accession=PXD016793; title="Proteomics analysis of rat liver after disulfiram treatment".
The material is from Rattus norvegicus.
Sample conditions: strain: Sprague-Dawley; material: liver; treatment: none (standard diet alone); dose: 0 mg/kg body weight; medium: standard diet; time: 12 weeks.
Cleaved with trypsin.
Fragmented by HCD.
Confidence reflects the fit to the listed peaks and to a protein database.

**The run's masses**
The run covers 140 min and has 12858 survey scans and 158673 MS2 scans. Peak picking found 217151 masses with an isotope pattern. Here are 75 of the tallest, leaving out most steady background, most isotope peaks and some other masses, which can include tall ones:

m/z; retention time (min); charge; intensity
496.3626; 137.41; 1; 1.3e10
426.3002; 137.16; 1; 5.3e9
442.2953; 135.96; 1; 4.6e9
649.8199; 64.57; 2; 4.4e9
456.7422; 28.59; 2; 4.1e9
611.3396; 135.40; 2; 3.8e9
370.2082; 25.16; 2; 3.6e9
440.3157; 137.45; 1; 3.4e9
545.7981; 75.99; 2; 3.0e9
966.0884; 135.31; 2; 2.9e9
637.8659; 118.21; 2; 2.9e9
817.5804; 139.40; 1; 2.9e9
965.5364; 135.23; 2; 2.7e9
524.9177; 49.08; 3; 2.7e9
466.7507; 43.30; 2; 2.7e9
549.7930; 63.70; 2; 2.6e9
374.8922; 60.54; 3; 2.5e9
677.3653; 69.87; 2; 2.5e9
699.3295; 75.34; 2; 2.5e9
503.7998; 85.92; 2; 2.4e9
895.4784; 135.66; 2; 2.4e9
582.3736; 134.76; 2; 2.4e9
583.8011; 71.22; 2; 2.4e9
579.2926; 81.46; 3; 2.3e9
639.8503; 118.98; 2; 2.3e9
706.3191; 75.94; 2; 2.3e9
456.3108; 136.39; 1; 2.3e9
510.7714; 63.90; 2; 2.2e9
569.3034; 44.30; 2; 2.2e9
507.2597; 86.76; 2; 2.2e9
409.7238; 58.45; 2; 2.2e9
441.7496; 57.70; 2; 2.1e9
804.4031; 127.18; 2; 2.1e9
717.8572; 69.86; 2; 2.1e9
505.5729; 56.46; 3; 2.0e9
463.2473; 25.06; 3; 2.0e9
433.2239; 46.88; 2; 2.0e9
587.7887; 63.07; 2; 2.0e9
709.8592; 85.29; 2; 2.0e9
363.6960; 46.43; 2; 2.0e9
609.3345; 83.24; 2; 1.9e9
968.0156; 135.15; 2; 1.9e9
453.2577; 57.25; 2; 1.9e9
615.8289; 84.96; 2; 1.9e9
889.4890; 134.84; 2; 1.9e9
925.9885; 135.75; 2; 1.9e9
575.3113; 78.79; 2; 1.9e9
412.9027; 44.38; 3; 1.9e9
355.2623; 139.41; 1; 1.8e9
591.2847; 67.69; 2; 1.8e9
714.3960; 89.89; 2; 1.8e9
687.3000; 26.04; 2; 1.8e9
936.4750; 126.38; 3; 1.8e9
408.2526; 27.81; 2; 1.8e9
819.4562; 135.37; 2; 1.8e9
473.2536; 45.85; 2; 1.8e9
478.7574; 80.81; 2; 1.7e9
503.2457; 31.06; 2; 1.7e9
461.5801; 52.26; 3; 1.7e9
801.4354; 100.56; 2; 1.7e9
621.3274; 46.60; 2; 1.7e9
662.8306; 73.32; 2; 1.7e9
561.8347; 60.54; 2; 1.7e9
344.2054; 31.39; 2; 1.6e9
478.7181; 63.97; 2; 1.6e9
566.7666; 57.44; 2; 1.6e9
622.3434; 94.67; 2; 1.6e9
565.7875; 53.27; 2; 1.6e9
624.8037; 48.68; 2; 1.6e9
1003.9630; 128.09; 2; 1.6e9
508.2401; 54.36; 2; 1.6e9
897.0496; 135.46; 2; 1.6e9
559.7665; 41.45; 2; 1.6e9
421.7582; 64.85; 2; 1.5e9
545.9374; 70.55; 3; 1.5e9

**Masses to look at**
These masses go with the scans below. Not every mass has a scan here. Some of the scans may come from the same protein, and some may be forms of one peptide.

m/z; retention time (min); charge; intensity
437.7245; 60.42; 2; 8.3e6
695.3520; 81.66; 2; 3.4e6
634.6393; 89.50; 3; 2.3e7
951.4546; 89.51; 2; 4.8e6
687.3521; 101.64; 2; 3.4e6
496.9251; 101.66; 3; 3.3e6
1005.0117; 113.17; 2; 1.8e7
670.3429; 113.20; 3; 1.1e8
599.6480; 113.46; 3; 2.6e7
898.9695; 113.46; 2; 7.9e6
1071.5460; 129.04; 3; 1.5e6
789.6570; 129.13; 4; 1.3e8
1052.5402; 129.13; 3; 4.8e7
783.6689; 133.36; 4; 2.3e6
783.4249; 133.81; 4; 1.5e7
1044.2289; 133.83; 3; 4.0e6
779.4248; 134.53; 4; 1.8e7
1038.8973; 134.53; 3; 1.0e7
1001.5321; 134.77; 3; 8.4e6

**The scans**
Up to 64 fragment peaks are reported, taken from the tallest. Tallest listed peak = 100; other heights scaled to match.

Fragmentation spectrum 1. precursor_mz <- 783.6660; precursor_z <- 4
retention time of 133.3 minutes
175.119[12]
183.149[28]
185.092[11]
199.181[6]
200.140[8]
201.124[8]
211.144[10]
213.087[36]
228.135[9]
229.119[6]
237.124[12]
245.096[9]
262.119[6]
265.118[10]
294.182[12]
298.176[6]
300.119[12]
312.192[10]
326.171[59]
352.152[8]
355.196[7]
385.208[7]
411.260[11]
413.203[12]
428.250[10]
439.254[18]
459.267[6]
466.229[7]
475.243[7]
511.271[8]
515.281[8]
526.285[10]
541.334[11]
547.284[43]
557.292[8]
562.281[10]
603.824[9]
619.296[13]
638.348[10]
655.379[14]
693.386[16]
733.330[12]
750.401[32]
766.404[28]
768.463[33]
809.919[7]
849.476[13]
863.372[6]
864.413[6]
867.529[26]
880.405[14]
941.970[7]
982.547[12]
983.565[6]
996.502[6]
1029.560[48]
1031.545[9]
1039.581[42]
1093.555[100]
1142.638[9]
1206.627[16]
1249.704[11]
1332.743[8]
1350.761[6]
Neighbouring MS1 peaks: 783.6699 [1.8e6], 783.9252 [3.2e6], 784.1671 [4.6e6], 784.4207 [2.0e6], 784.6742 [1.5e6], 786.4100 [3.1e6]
Ranking:
#1 KADIINIVN(deam)GPITYSPDILPM(ox)VGPHQGVR	very strong
From: Dimethylglycine dehydrogenase, mitochondrial (Dmgdh, Q63342)
Matched peaks:
175.12 → y1
183.15 → int. PI-CO
185.09 → int. SP
200.14 → b2
201.12 → int. DI-CO
211.14 → int. PI
213.09 → int. PD
228.14 → int. IN
229.12 → int. DI
237.12 → int. TY-CO
245.10 → int. PM(ox)
265.12 → int. TY
294.18 → int. PIT-H2O
300.12 → int. SPD
312.19 → int. PIT
326.17 → int. PDI
352.15 → int. TYS
385.21 → int. IVN(deam)G
413.20 → int. SPDI
428.25 → b4
439.25 → int. PDIL
459.27 → y4
511.27 → y14 3+
515.28 → y10-CH4SO 2+
541.33 → b5
547.28 → y10 2+
603.82 → y11 2+
638.35 → b6-NH3
655.38 → b6
693.39 → y6
750.40 → y7
766.40 → y14 2+
768.46 → b7
809.92 → y15 2+
849.48 → y8
867.53 → b8
941.97 → y17 2+
982.55 → b9
996.50 → y9
1029.56 → y10-CH4SO
1039.58 → b10
1093.56 → y10
1142.64 → y11-CH4SO
1206.63 → y11
1249.70 → b12
1332.74 → b13-H2O
1350.76 → b13

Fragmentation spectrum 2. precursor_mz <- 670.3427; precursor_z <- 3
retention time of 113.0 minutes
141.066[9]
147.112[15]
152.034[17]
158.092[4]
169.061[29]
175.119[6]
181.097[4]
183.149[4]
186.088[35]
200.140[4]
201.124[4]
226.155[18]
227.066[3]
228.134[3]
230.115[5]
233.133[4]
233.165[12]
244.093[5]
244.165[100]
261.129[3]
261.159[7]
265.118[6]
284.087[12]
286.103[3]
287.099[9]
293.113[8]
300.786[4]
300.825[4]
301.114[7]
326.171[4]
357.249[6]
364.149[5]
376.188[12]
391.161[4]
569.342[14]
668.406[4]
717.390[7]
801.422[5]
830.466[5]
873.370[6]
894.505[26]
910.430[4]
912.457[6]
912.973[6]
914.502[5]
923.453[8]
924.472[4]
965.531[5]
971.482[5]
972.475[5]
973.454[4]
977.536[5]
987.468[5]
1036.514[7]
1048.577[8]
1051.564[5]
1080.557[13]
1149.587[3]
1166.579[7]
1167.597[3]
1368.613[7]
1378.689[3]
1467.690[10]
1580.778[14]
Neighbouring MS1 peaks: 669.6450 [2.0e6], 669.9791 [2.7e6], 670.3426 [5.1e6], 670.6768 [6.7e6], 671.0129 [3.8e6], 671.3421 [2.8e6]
Ranking:
#1 GQDSTQLLDHLC(cam)ANVIPK	very strong
From: Dimethylglycine dehydrogenase, mitochondrial (Dmgdh, Q63342)
Matched peaks:
147.11 → y1
158.09 → a2
169.06 → b2-NH3
186.09 → b2
226.16 → y2-H2O
244.09 → int. QD
244.17 → y2
284.09 → b3-NH3
301.11 → b3
357.25 → y3
801.42 → y7
912.46 → y16 2+
914.50 → y8
923.45 → b17-NH3 2+
1051.56 → y9
1149.59 → y10-NH3
1166.58 → y10
1368.61 → b12

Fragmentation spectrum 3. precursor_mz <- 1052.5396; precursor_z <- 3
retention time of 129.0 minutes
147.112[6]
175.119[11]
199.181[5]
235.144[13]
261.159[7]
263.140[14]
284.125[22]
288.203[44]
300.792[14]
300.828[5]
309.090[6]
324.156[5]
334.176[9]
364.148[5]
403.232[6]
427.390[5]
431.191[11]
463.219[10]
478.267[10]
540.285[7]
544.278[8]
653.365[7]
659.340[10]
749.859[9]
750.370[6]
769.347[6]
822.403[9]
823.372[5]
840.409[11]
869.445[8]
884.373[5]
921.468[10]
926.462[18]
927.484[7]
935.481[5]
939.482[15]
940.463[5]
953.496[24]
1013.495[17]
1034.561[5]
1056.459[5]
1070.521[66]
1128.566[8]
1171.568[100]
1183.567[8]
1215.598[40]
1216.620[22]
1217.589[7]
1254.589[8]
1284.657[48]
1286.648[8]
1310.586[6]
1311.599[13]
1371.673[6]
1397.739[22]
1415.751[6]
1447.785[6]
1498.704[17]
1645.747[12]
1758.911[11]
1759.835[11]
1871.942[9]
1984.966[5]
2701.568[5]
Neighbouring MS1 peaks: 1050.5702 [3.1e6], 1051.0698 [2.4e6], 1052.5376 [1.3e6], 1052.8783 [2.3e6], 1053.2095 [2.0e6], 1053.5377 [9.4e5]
Ranking:
#1 VYAELTVSHQSPGEFLLITGSGSELHDLR	very strong
From: Dimethylglycine dehydrogenase, mitochondrial (Dmgdh, Q63342)
Matched peaks:
175.12 → y1
235.14 → a2
261.16 → int. FL
263.14 → b2
284.13 → int. PGE
288.20 → y2
334.18 → b3
364.15 → int. YAE
403.23 → y3
431.19 → int. PGEF
463.22 → b4
540.29 → y4
544.28 → int. PGEFL
653.37 → y5
659.34 → b6-H2O
749.86 → b14 2+
869.45 → y7
926.46 → y8
927.48 → b17-H2O 2+
1013.50 → y9
1070.52 → y10
1128.57 → b10
1171.57 → y11
1215.60 → b11
1284.66 → y12
1397.74 → y13
1498.70 → b14
1871.94 → b17

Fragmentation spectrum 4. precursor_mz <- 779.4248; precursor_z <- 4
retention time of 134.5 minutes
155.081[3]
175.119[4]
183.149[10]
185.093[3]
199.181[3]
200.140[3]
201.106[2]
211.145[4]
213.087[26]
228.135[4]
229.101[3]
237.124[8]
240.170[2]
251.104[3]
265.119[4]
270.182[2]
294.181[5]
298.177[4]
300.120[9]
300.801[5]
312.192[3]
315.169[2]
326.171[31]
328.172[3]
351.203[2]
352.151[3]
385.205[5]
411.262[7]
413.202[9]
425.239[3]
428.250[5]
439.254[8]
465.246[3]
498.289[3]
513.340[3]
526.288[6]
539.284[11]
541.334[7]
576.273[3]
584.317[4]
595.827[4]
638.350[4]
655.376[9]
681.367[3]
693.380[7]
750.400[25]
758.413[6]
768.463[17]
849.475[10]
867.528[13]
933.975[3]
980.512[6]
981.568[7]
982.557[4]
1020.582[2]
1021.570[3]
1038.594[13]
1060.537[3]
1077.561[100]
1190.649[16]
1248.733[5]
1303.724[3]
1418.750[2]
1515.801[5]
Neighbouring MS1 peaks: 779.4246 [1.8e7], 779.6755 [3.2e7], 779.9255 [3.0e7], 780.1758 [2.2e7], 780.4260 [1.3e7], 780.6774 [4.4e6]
Relative to scan 1, the neutral mass is about 16.96 Da lighter. Shared peaks include scan 1's b5, b6, b7, b8, y1, y6, y7 and y8.
Ranking:
#1 KADIINIVNGPITYSPDILPMVGPHQGVR	very strong
From: Dimethylglycine dehydrogenase, mitochondrial (Dmgdh, Q63342)
Matched peaks:
155.08 → int. GP
175.12 → y1
183.15 → int. PI-CO
185.09 → int. SP
200.14 → b2
201.11 → int. PM-CO
211.15 → int. PI
213.09 → int. PD
228.14 → int. IN
229.10 → int. PM
237.12 → int. TY-CO
251.10 → int. YS
265.12 → int. TY
294.18 → int. PIT-H2O
300.12 → int. SPD
312.19 → int. PIT
315.17 → b3
326.17 → int. PDI
328.17 → int. PMV
352.15 → int. TYS
413.20 → int. SPDI
425.24 → y8 2+
428.25 → b4
439.25 → int. PDIL
513.34 → a5
539.28 → y10 2+
541.33 → b5
595.83 → y11 2+
638.35 → b6-NH3
655.38 → b6
693.38 → y6
750.40 → y7
758.41 → y14 2+
768.46 → b7
849.48 → y8
867.53 → b8
933.98 → y17 2+
980.51 → y9
981.57 → b9
1020.58 → b10-H2O
1021.57 → b10-NH3
1038.59 → b10
1060.54 → y10-NH3
1077.56 → y10
1190.65 → y11
1248.73 → b12
1303.72 → y12
1418.75 → y13
1515.80 → y14

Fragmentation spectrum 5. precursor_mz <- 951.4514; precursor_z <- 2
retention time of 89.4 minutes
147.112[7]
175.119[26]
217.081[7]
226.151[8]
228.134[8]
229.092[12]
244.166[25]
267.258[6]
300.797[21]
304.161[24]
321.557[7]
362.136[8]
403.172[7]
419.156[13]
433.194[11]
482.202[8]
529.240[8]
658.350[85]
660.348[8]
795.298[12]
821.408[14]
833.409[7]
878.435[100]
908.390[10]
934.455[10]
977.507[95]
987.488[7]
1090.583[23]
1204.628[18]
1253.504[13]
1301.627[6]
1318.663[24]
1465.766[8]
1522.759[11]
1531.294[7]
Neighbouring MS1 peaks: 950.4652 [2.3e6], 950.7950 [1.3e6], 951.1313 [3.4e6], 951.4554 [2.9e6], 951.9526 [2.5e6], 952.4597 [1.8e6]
Ranking:
#1 ESYGFNNIVGYPKEER	very strong
From: Dimethylglycine dehydrogenase, mitochondrial (Dmgdh, Q63342)
Matched peaks:
175.12 → y1
217.08 → b2
228.13 → int. NI
229.09 → int. NN
304.16 → y2
362.14 → b3-H2O
419.16 → b4-H2O
482.20 → int. YGFN
658.35 → y5
795.30 → b7-NH3
821.41 → y6
878.44 → y7
977.51 → y8
1090.58 → y9
1204.63 → y10
1318.66 → y11
1522.76 → y13

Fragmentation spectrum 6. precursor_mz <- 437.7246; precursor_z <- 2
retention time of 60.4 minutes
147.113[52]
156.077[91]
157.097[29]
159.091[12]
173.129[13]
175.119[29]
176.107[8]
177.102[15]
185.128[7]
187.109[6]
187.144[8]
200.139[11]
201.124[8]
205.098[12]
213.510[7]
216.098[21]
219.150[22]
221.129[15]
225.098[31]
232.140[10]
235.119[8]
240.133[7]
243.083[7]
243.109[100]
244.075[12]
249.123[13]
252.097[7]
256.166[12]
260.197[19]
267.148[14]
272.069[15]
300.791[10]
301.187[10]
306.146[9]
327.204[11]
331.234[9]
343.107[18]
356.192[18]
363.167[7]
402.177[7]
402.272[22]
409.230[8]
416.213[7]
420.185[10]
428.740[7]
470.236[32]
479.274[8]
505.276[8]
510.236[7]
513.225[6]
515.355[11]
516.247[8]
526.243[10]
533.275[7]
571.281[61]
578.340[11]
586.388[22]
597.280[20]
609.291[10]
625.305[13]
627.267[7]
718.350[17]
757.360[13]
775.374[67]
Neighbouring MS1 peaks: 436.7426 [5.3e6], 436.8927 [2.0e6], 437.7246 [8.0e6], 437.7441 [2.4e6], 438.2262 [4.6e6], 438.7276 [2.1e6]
Ranking:
#1 VGFTNISH	very strong
From: Dimethylglycine dehydrogenase, mitochondrial (Dmgdh, Q63342)
Matched peaks:
156.08 → y1
157.10 → b2
173.13 → int. IS-CO
177.10 → int. GF-CO
201.12 → int. IS
205.10 → int. GF
216.10 → int. TN
221.13 → int. FT-CO
225.10 → y2-H2O
243.11 → y2
249.12 → int. FT
306.15 → int. GFT
356.19 → y3
363.17 → int. FTN
416.21 → int. TNIS
420.19 → int. GFTN
470.24 → y4
571.28 → y5
718.35 → y6
757.36 → y7-H2O
775.37 → y7

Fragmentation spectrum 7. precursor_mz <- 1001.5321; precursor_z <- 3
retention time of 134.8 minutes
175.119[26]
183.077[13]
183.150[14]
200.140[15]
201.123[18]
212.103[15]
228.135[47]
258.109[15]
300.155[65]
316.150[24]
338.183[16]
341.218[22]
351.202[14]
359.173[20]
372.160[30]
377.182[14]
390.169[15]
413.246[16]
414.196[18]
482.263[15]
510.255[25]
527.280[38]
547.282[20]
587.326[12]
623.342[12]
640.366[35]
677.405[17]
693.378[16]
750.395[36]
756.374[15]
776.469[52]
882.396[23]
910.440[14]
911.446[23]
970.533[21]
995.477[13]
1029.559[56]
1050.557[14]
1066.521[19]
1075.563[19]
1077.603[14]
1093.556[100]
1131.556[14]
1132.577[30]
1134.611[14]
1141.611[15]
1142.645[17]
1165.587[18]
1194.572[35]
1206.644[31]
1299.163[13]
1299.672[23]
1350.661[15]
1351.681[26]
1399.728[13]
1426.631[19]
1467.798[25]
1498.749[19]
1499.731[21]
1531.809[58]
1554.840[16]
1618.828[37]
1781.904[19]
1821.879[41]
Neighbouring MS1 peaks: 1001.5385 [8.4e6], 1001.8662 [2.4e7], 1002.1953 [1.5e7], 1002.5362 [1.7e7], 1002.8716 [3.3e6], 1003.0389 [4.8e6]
Compared with scan 4, this peptide measures about 112.10 Da lighter. Shared peaks include scan 4's y1, y6 and y7.
Ranking:
#1 ADIINIVNGPITYSPDILPM(ox)VGPHQGVR	very strong
From: Dimethylglycine dehydrogenase, mitochondrial (Dmgdh, Q63342)
Matched peaks:
175.12 → y1
300.16 → b3
341.22 → int. IIN
413.25 → b4
510.26 → b5-NH3
527.28 → b5
547.28 → y10 2+
623.34 → b6-NH3
640.37 → b6
693.38 → y6
750.40 → y7
1029.56 → y10-CH4SO
1075.56 → y20 2+
1093.56 → y10
1132.58 → y21 2+
1142.65 → y11-CH4SO
1206.64 → y11
1467.80 → y14-CH4SO
1531.81 → y14
1554.84 → y15-CH4SO
1618.83 → y15
1781.90 → y16

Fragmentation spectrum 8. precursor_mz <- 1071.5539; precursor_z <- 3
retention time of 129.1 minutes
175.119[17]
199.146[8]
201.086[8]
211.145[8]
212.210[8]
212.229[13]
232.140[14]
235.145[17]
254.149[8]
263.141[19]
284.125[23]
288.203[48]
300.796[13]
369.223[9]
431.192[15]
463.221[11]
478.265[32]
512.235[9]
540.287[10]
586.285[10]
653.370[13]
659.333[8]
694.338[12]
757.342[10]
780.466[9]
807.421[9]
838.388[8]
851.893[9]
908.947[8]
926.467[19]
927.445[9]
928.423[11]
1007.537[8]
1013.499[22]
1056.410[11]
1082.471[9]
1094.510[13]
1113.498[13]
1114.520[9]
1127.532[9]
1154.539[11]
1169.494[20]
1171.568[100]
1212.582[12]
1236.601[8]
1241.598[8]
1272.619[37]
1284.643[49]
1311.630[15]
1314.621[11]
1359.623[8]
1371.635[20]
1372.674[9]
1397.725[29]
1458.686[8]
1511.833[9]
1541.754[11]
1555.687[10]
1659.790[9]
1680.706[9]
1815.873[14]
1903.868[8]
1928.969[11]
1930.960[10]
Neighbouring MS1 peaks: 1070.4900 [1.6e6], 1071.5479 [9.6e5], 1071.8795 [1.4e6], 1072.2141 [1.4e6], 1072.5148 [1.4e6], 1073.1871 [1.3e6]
Ranking:
#1 VYAELTVSH(cam)QSPGEFLLITGSGSELHDLR	very weak
From: Dimethylglycine dehydrogenase, mitochondrial (Dmgdh, Q63342), if the peptide is right
Matched peaks:
175.12 → y1
201.09 → int. AE
235.15 → a2
263.14 → b2
284.13 → int. PGE
288.20 → y2
431.19 → int. PGEF
463.22 → b4
540.29 → y4
586.29 → y11 2+
653.37 → y5
659.33 → b6-H2O
851.89 → b15 2+
926.47 → y8
1013.50 → y9
1154.54 → y11-NH3
1171.57 → y11
1272.62 → b11
1284.64 → y12
1397.73 → y13
1815.87 → b16
1928.97 → b17

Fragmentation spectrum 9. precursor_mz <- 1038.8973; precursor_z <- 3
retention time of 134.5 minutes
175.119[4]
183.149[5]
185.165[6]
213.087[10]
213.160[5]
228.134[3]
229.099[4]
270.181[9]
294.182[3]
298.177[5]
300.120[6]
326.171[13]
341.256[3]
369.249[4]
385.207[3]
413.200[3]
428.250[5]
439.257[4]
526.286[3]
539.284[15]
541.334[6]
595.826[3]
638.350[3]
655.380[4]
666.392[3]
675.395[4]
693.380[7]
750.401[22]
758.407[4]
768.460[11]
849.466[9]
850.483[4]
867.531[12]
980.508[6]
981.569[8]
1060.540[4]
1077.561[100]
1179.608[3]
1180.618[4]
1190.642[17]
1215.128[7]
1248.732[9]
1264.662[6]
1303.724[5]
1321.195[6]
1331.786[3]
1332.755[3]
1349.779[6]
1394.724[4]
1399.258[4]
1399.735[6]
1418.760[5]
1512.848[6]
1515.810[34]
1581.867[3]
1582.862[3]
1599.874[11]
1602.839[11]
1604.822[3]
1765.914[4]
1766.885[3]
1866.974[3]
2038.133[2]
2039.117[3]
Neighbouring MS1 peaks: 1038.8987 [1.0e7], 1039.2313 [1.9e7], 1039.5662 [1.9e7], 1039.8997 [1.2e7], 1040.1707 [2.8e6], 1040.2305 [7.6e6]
Same neutral mass as scan 4, at another charge and at about the same time. The peaks in common include that scan's y10, y10 2+, y11, y11 2+, y12, y13, y14 and y14 2+.
Ranking:
#1 KADIINIVNGPITYSPDILPMVGPHQGVR	very strong
From: Dimethylglycine dehydrogenase, mitochondrial (Dmgdh, Q63342)
Matched peaks:
175.12 → y1
185.17 → int. IV-CO
213.09 → int. PD
213.16 → int. IV
228.13 → int. IN
229.10 → int. PM
300.12 → int. SPD
326.17 → int. PDI
413.20 → int. SPDI
428.25 → b4
439.26 → int. PDIL
539.28 → y10 2+
541.33 → b5
595.83 → y11 2+
638.35 → b6-NH3
655.38 → b6
666.39 → b13-H2O 2+
675.40 → b13 2+
693.38 → y6
750.40 → y7
758.41 → y14 2+
768.46 → b7
849.47 → y8
867.53 → b8
980.51 → y9
981.57 → b9
1060.54 → y10-NH3
1077.56 → y10
1190.64 → y11
1248.73 → b12
1303.72 → y12
1332.76 → b13-NH3
1349.78 → b13
1418.76 → y13
1512.85 → b14
1515.81 → y14
1581.87 → b15-H2O
1582.86 → b15-NH3
1599.87 → b15
1602.84 → y15
1765.91 → y16
2038.13 → b19

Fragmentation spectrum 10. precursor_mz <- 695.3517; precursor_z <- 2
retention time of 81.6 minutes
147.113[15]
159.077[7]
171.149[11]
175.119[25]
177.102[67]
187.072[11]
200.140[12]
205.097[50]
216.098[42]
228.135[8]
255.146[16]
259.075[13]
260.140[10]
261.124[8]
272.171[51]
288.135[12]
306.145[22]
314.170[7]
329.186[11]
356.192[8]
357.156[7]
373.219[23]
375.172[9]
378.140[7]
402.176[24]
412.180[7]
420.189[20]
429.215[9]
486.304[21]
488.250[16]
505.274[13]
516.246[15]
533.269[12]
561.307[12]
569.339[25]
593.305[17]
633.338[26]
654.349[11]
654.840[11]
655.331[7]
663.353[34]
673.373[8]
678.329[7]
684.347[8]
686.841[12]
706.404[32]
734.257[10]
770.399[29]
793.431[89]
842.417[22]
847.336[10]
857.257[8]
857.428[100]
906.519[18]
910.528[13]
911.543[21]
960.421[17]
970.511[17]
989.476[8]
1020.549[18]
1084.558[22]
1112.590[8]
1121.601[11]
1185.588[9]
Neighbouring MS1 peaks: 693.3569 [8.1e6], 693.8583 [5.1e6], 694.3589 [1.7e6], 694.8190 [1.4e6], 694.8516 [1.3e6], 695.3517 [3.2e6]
Ranking:
#1 GFTNISHM(ox)LTPR	very strong
From: Dimethylglycine dehydrogenase, mitochondrial (Dmgdh, Q63342)
Matched peaks:
175.12 → y1
177.10 → a2
200.14 → int. NI-CO
205.10 → b2
216.10 → int. TN
228.14 → int. NI
255.15 → y2-NH3
272.17 → y2
288.14 → b3-H2O
306.15 → b3
356.19 → y3-NH3
373.22 → y3
402.18 → b4-H2O
420.19 → b4
429.22 → y7 2+
486.30 → y4
505.27 → a5
516.25 → b5-NH3
533.27 → b5
561.31 → y10-CH4SO 2+
569.34 → y5-CH4SO
593.31 → y10 2+
633.34 → y5
663.35 → precursor-CH4SO 2+
686.84 → precursor-NH3 2+
770.40 → y6
793.43 → y7-CH4SO
857.43 → y7
906.52 → y8-CH4SO
970.51 → y8
1084.56 → y9
1121.60 → y10-CH4SO

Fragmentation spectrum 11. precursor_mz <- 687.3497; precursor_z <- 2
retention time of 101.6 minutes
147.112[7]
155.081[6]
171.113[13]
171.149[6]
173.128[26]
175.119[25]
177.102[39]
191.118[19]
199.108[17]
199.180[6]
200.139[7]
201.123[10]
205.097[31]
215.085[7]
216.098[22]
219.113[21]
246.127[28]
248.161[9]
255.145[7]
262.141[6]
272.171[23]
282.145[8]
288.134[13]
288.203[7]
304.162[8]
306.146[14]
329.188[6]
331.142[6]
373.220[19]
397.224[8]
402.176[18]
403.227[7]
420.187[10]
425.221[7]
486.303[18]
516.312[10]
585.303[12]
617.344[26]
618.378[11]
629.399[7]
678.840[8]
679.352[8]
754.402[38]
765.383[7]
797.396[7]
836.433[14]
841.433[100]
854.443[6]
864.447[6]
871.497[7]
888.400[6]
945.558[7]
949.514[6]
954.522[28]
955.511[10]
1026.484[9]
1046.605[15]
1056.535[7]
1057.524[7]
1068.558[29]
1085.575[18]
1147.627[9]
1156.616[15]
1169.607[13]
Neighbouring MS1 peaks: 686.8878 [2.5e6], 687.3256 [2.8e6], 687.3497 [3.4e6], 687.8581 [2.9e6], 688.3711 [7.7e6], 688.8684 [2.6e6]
Relative to scan 10, this peptide measures about 16.00 Da lighter. Shared peaks include that scan's b2, b3, b4, y1, y2, y3 and y4. Moved by the same mass: scan 10's y5 to 617.34, y6 to 754.40, y7 to 841.43, y8 to 954.52, y9 to 1068.56.
Ranking:
#1 GFTNISHMLTPR	very strong
From: Dimethylglycine dehydrogenase, mitochondrial (Dmgdh, Q63342)
Matched peaks:
171.11 → int. TP-CO
173.13 → int. IS-CO
175.12 → y1
177.10 → a2
199.11 → int. TP
201.12 → int. IS
205.10 → b2
216.10 → int. TN
255.15 → y2-NH3
272.17 → y2
288.13 → b3-H2O
306.15 → b3
373.22 → y3
402.18 → b4-H2O
420.19 → b4
486.30 → y4
585.30 → y10 2+
617.34 → y5
678.84 → precursor-NH3 2+
754.40 → y6
841.43 → y7
888.40 → b8
954.52 → y8
1068.56 → y9
1169.61 → y10

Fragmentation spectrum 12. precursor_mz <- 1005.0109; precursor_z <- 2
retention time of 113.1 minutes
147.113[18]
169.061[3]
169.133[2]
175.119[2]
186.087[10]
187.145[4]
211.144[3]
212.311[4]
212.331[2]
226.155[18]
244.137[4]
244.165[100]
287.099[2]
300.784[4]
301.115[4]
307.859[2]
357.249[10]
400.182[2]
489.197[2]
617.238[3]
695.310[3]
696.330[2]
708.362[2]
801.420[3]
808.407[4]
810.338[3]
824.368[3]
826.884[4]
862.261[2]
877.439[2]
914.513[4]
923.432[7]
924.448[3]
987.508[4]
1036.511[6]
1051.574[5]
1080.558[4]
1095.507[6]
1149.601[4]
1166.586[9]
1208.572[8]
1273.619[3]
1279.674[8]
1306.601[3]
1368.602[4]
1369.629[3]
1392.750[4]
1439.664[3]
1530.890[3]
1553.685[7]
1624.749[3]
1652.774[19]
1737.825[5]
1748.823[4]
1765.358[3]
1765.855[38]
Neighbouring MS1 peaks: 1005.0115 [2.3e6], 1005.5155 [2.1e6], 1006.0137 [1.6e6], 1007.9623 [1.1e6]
The same neutral mass as scan 2, at another charge and at about the same time. Recurring here: that scan's b12, y1, y2, y3, y7, y8, y9 and y10.
Ranking:
#1 GQDSTQLLDHLC(cam)ANVIPK	very strong
From: Dimethylglycine dehydrogenase, mitochondrial (Dmgdh, Q63342)
Matched peaks:
147.11 → y1
169.06 → b2-NH3
186.09 → b2
211.14 → int. IP
226.16 → y2-H2O
244.17 → y2
301.12 → b3
357.25 → y3
489.20 → b5
801.42 → y7
826.88 → b15 2+
914.51 → y8
923.43 → b17-NH3 2+
1051.57 → y9
1095.51 → b10
1166.59 → y10
1208.57 → b11
1279.67 → y11
1368.60 → b12
1392.75 → y12
1439.66 → b13
1553.69 → b14
1652.77 → b15
1748.82 → b16-NH3
1765.86 → b16

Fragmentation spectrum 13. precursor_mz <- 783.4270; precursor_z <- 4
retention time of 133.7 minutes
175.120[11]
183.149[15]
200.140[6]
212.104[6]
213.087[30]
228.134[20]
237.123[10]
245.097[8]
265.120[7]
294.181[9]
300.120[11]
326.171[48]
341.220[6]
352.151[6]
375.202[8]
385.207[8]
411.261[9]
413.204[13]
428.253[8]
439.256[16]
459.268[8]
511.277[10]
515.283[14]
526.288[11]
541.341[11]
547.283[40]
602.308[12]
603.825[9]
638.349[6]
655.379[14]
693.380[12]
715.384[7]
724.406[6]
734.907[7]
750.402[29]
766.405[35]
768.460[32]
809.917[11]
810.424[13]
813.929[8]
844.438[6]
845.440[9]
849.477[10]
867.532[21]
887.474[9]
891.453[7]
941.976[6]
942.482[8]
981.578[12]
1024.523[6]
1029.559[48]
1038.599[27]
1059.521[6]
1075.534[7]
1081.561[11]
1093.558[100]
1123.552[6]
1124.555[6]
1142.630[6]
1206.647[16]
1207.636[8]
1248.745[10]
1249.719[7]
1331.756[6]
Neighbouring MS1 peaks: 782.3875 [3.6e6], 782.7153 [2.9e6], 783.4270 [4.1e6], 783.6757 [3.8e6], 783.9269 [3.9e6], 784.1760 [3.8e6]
Against scan 1, the neutral mass is about 0.96 Da lighter. The peaks in common include that scan's y10, y10 2+, y11, y11 2+, y14 2+, y14 3+, y15 2+ and y17 2+. Shifted by that mass: scan 1's b9 to 981.58, b12 to 1248.75.
Ranking:
#1 KADIINIVNGPITYSPDILPM(ox)VGPHQGVR	very strong
From: Dimethylglycine dehydrogenase, mitochondrial (Dmgdh, Q63342)
Matched peaks:
175.12 → y1
200.14 → b2
213.09 → int. PD
228.13 → int. IN
237.12 → int. TY-CO
245.10 → int. PM(ox)
265.12 → int. TY
300.12 → int. SPD
326.17 → int. PDI
341.22 → int. IIN
352.15 → int. TYS
413.20 → int. SPDI
428.25 → b4
439.26 → int. PDIL
459.27 → y4
511.28 → y14 3+
515.28 → y10-CH4SO 2+
541.34 → b5
547.28 → y10 2+
603.83 → y11 2+
638.35 → b6-NH3
655.38 → b6
693.38 → y6
750.40 → y7
766.41 → y14 2+
768.46 → b7
809.92 → y15 2+
810.42 → y15 2+ iso1
849.48 → y8
867.53 → b8
891.45 → y16 2+
941.98 → y17 2+
942.48 → y17 2+ iso1
981.58 → b9
1029.56 → y10-CH4SO
1038.60 → b10
1093.56 → y10
1206.65 → y11
1248.75 → b12
1331.76 → b13-H2O

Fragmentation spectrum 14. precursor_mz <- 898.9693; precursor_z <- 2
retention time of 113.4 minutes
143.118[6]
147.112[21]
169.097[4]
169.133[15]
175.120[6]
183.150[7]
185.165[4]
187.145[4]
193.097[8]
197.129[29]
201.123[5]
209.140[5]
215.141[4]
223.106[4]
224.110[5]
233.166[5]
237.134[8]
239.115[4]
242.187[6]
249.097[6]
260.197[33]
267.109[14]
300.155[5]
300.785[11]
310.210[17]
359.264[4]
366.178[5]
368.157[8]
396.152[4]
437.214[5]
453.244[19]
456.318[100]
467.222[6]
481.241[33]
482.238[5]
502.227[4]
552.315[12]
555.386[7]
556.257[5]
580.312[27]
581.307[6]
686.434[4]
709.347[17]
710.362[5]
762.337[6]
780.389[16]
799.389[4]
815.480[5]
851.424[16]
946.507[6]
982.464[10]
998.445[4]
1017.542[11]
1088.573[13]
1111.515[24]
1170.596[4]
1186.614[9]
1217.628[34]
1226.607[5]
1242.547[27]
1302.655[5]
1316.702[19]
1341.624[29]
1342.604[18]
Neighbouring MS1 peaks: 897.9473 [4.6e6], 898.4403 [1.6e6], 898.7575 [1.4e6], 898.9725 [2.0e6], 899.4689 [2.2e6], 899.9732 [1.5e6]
Ranking:
#1 ITEHVEAAMEMVPVLK	very strong
From: Dimethylglycine dehydrogenase, mitochondrial (Dmgdh, Q63342)
Matched peaks:
147.11 → y1
187.15 → a2
197.13 → b2-H2O
209.14 → int. HV-CO
215.14 → b2
237.13 → int. HV
239.12 → int. EH-CO
242.19 → y2-H2O
249.10 → int. EH-H2O
260.20 → y2
267.11 → int. EH
300.16 → int. VEA
310.21 → int. PVL
359.26 → y3
366.18 → int. EHV
368.16 → int. TEH
437.21 → int. HVEA
453.24 → a4
456.32 → y4
467.22 → int. TEHV
481.24 → b4
552.32 → a5
555.39 → y5
556.26 → b10 2+
580.31 → b5
686.43 → y6
709.35 → b6
780.39 → b7
815.48 → y7
851.42 → b8
946.51 → y8
982.46 → b9
1017.54 → y9
1088.57 → y10
1111.52 → b10
1217.63 → y11
1242.55 → b11
1316.70 → y12
1341.62 → b12

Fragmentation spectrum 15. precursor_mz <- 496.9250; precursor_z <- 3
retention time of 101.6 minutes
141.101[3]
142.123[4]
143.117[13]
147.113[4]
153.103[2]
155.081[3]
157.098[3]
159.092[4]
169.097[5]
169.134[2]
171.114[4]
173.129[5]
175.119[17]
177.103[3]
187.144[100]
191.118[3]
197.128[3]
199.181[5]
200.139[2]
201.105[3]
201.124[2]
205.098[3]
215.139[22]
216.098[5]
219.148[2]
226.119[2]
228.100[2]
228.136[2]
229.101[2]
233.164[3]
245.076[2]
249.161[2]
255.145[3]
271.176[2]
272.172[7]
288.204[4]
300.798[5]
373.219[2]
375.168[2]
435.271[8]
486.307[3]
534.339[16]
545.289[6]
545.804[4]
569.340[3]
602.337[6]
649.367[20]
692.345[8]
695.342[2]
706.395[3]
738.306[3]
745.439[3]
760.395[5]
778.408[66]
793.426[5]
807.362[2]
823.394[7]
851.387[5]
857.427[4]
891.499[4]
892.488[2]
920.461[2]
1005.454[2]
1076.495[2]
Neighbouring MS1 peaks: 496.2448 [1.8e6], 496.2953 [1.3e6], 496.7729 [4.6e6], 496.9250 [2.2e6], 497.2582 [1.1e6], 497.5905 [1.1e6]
Compared with scan 10, the neutral mass is about 99.06 Da heavier. Recurring here: that scan's y1, y2, y3, y4 and y7.
Ranking:
#1 VGFTNISHM(ox)LTPR	strong
From: Dimethylglycine dehydrogenase, mitochondrial (Dmgdh, Q63342)
Matched peaks:
157.10 → b2
175.12 → y1
255.15 → y2-NH3
272.17 → y2
373.22 → y3
486.31 → y4
569.34 → y5-CH4SO
695.34 → y12 2+
706.40 → y6-CH4SO
857.43 → y7
Likely also present: TLEDVFLR, charge 2, m/z 496.77; its peaks: b2 215.14, y2 288.20, y3 435.27, y4 534.34, y5 649.37, y6 778.41, y7 891.50

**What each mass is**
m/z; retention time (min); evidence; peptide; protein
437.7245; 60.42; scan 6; VGFTNISH; Dmgdh
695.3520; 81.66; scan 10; GFTNISHM(ox)LTPR; Dmgdh
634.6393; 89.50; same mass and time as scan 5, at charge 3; ESYGFNNIVGYPKEER; Dmgdh
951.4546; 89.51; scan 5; ESYGFNNIVGYPKEER; Dmgdh
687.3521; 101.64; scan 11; GFTNISHMLTPR; Dmgdh
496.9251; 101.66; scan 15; VGFTNISHM(ox)LTPR; Dmgdh
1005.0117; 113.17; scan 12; GQDSTQLLDHLC(cam)ANVIPK; Dmgdh
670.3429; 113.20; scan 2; GQDSTQLLDHLC(cam)ANVIPK; Dmgdh
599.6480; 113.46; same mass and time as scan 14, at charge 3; ITEHVEAAMEMVPVLK; Dmgdh
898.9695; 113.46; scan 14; ITEHVEAAMEMVPVLK; Dmgdh
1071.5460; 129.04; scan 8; VYAELTVSH(cam)QSPGEFLLITGSGSELHDLR (only a guess); Dmgdh, if the peptide is right
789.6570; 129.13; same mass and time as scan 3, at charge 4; VYAELTVSHQSPGEFLLITGSGSELHDLR; Dmgdh
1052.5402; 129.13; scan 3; VYAELTVSHQSPGEFLLITGSGSELHDLR; Dmgdh
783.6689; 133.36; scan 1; KADIINIVN(deam)GPITYSPDILPM(ox)VGPHQGVR; Dmgdh
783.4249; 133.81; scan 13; KADIINIVNGPITYSPDILPM(ox)VGPHQGVR; Dmgdh
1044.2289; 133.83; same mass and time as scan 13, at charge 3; KADIINIVNGPITYSPDILPM(ox)VGPHQGVR; Dmgdh
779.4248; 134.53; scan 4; KADIINIVNGPITYSPDILPMVGPHQGVR; Dmgdh
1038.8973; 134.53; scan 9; KADIINIVNGPITYSPDILPMVGPHQGVR; Dmgdh
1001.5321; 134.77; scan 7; ADIINIVNGPITYSPDILPM(ox)VGPHQGVR; Dmgdh

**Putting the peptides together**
- Scans 1, 2, 3, 4, 5, 6, 7, 9, 10, 11, 12, 13, 14 and 15: 9 peptides of Dimethylglycine dehydrogenase, mitochondrial (Dmgdh, Q63342). These scans cover residues 338-382, 440-455, 537-567 and 570-598 of its 857 residues. Scan 8 may belong here too.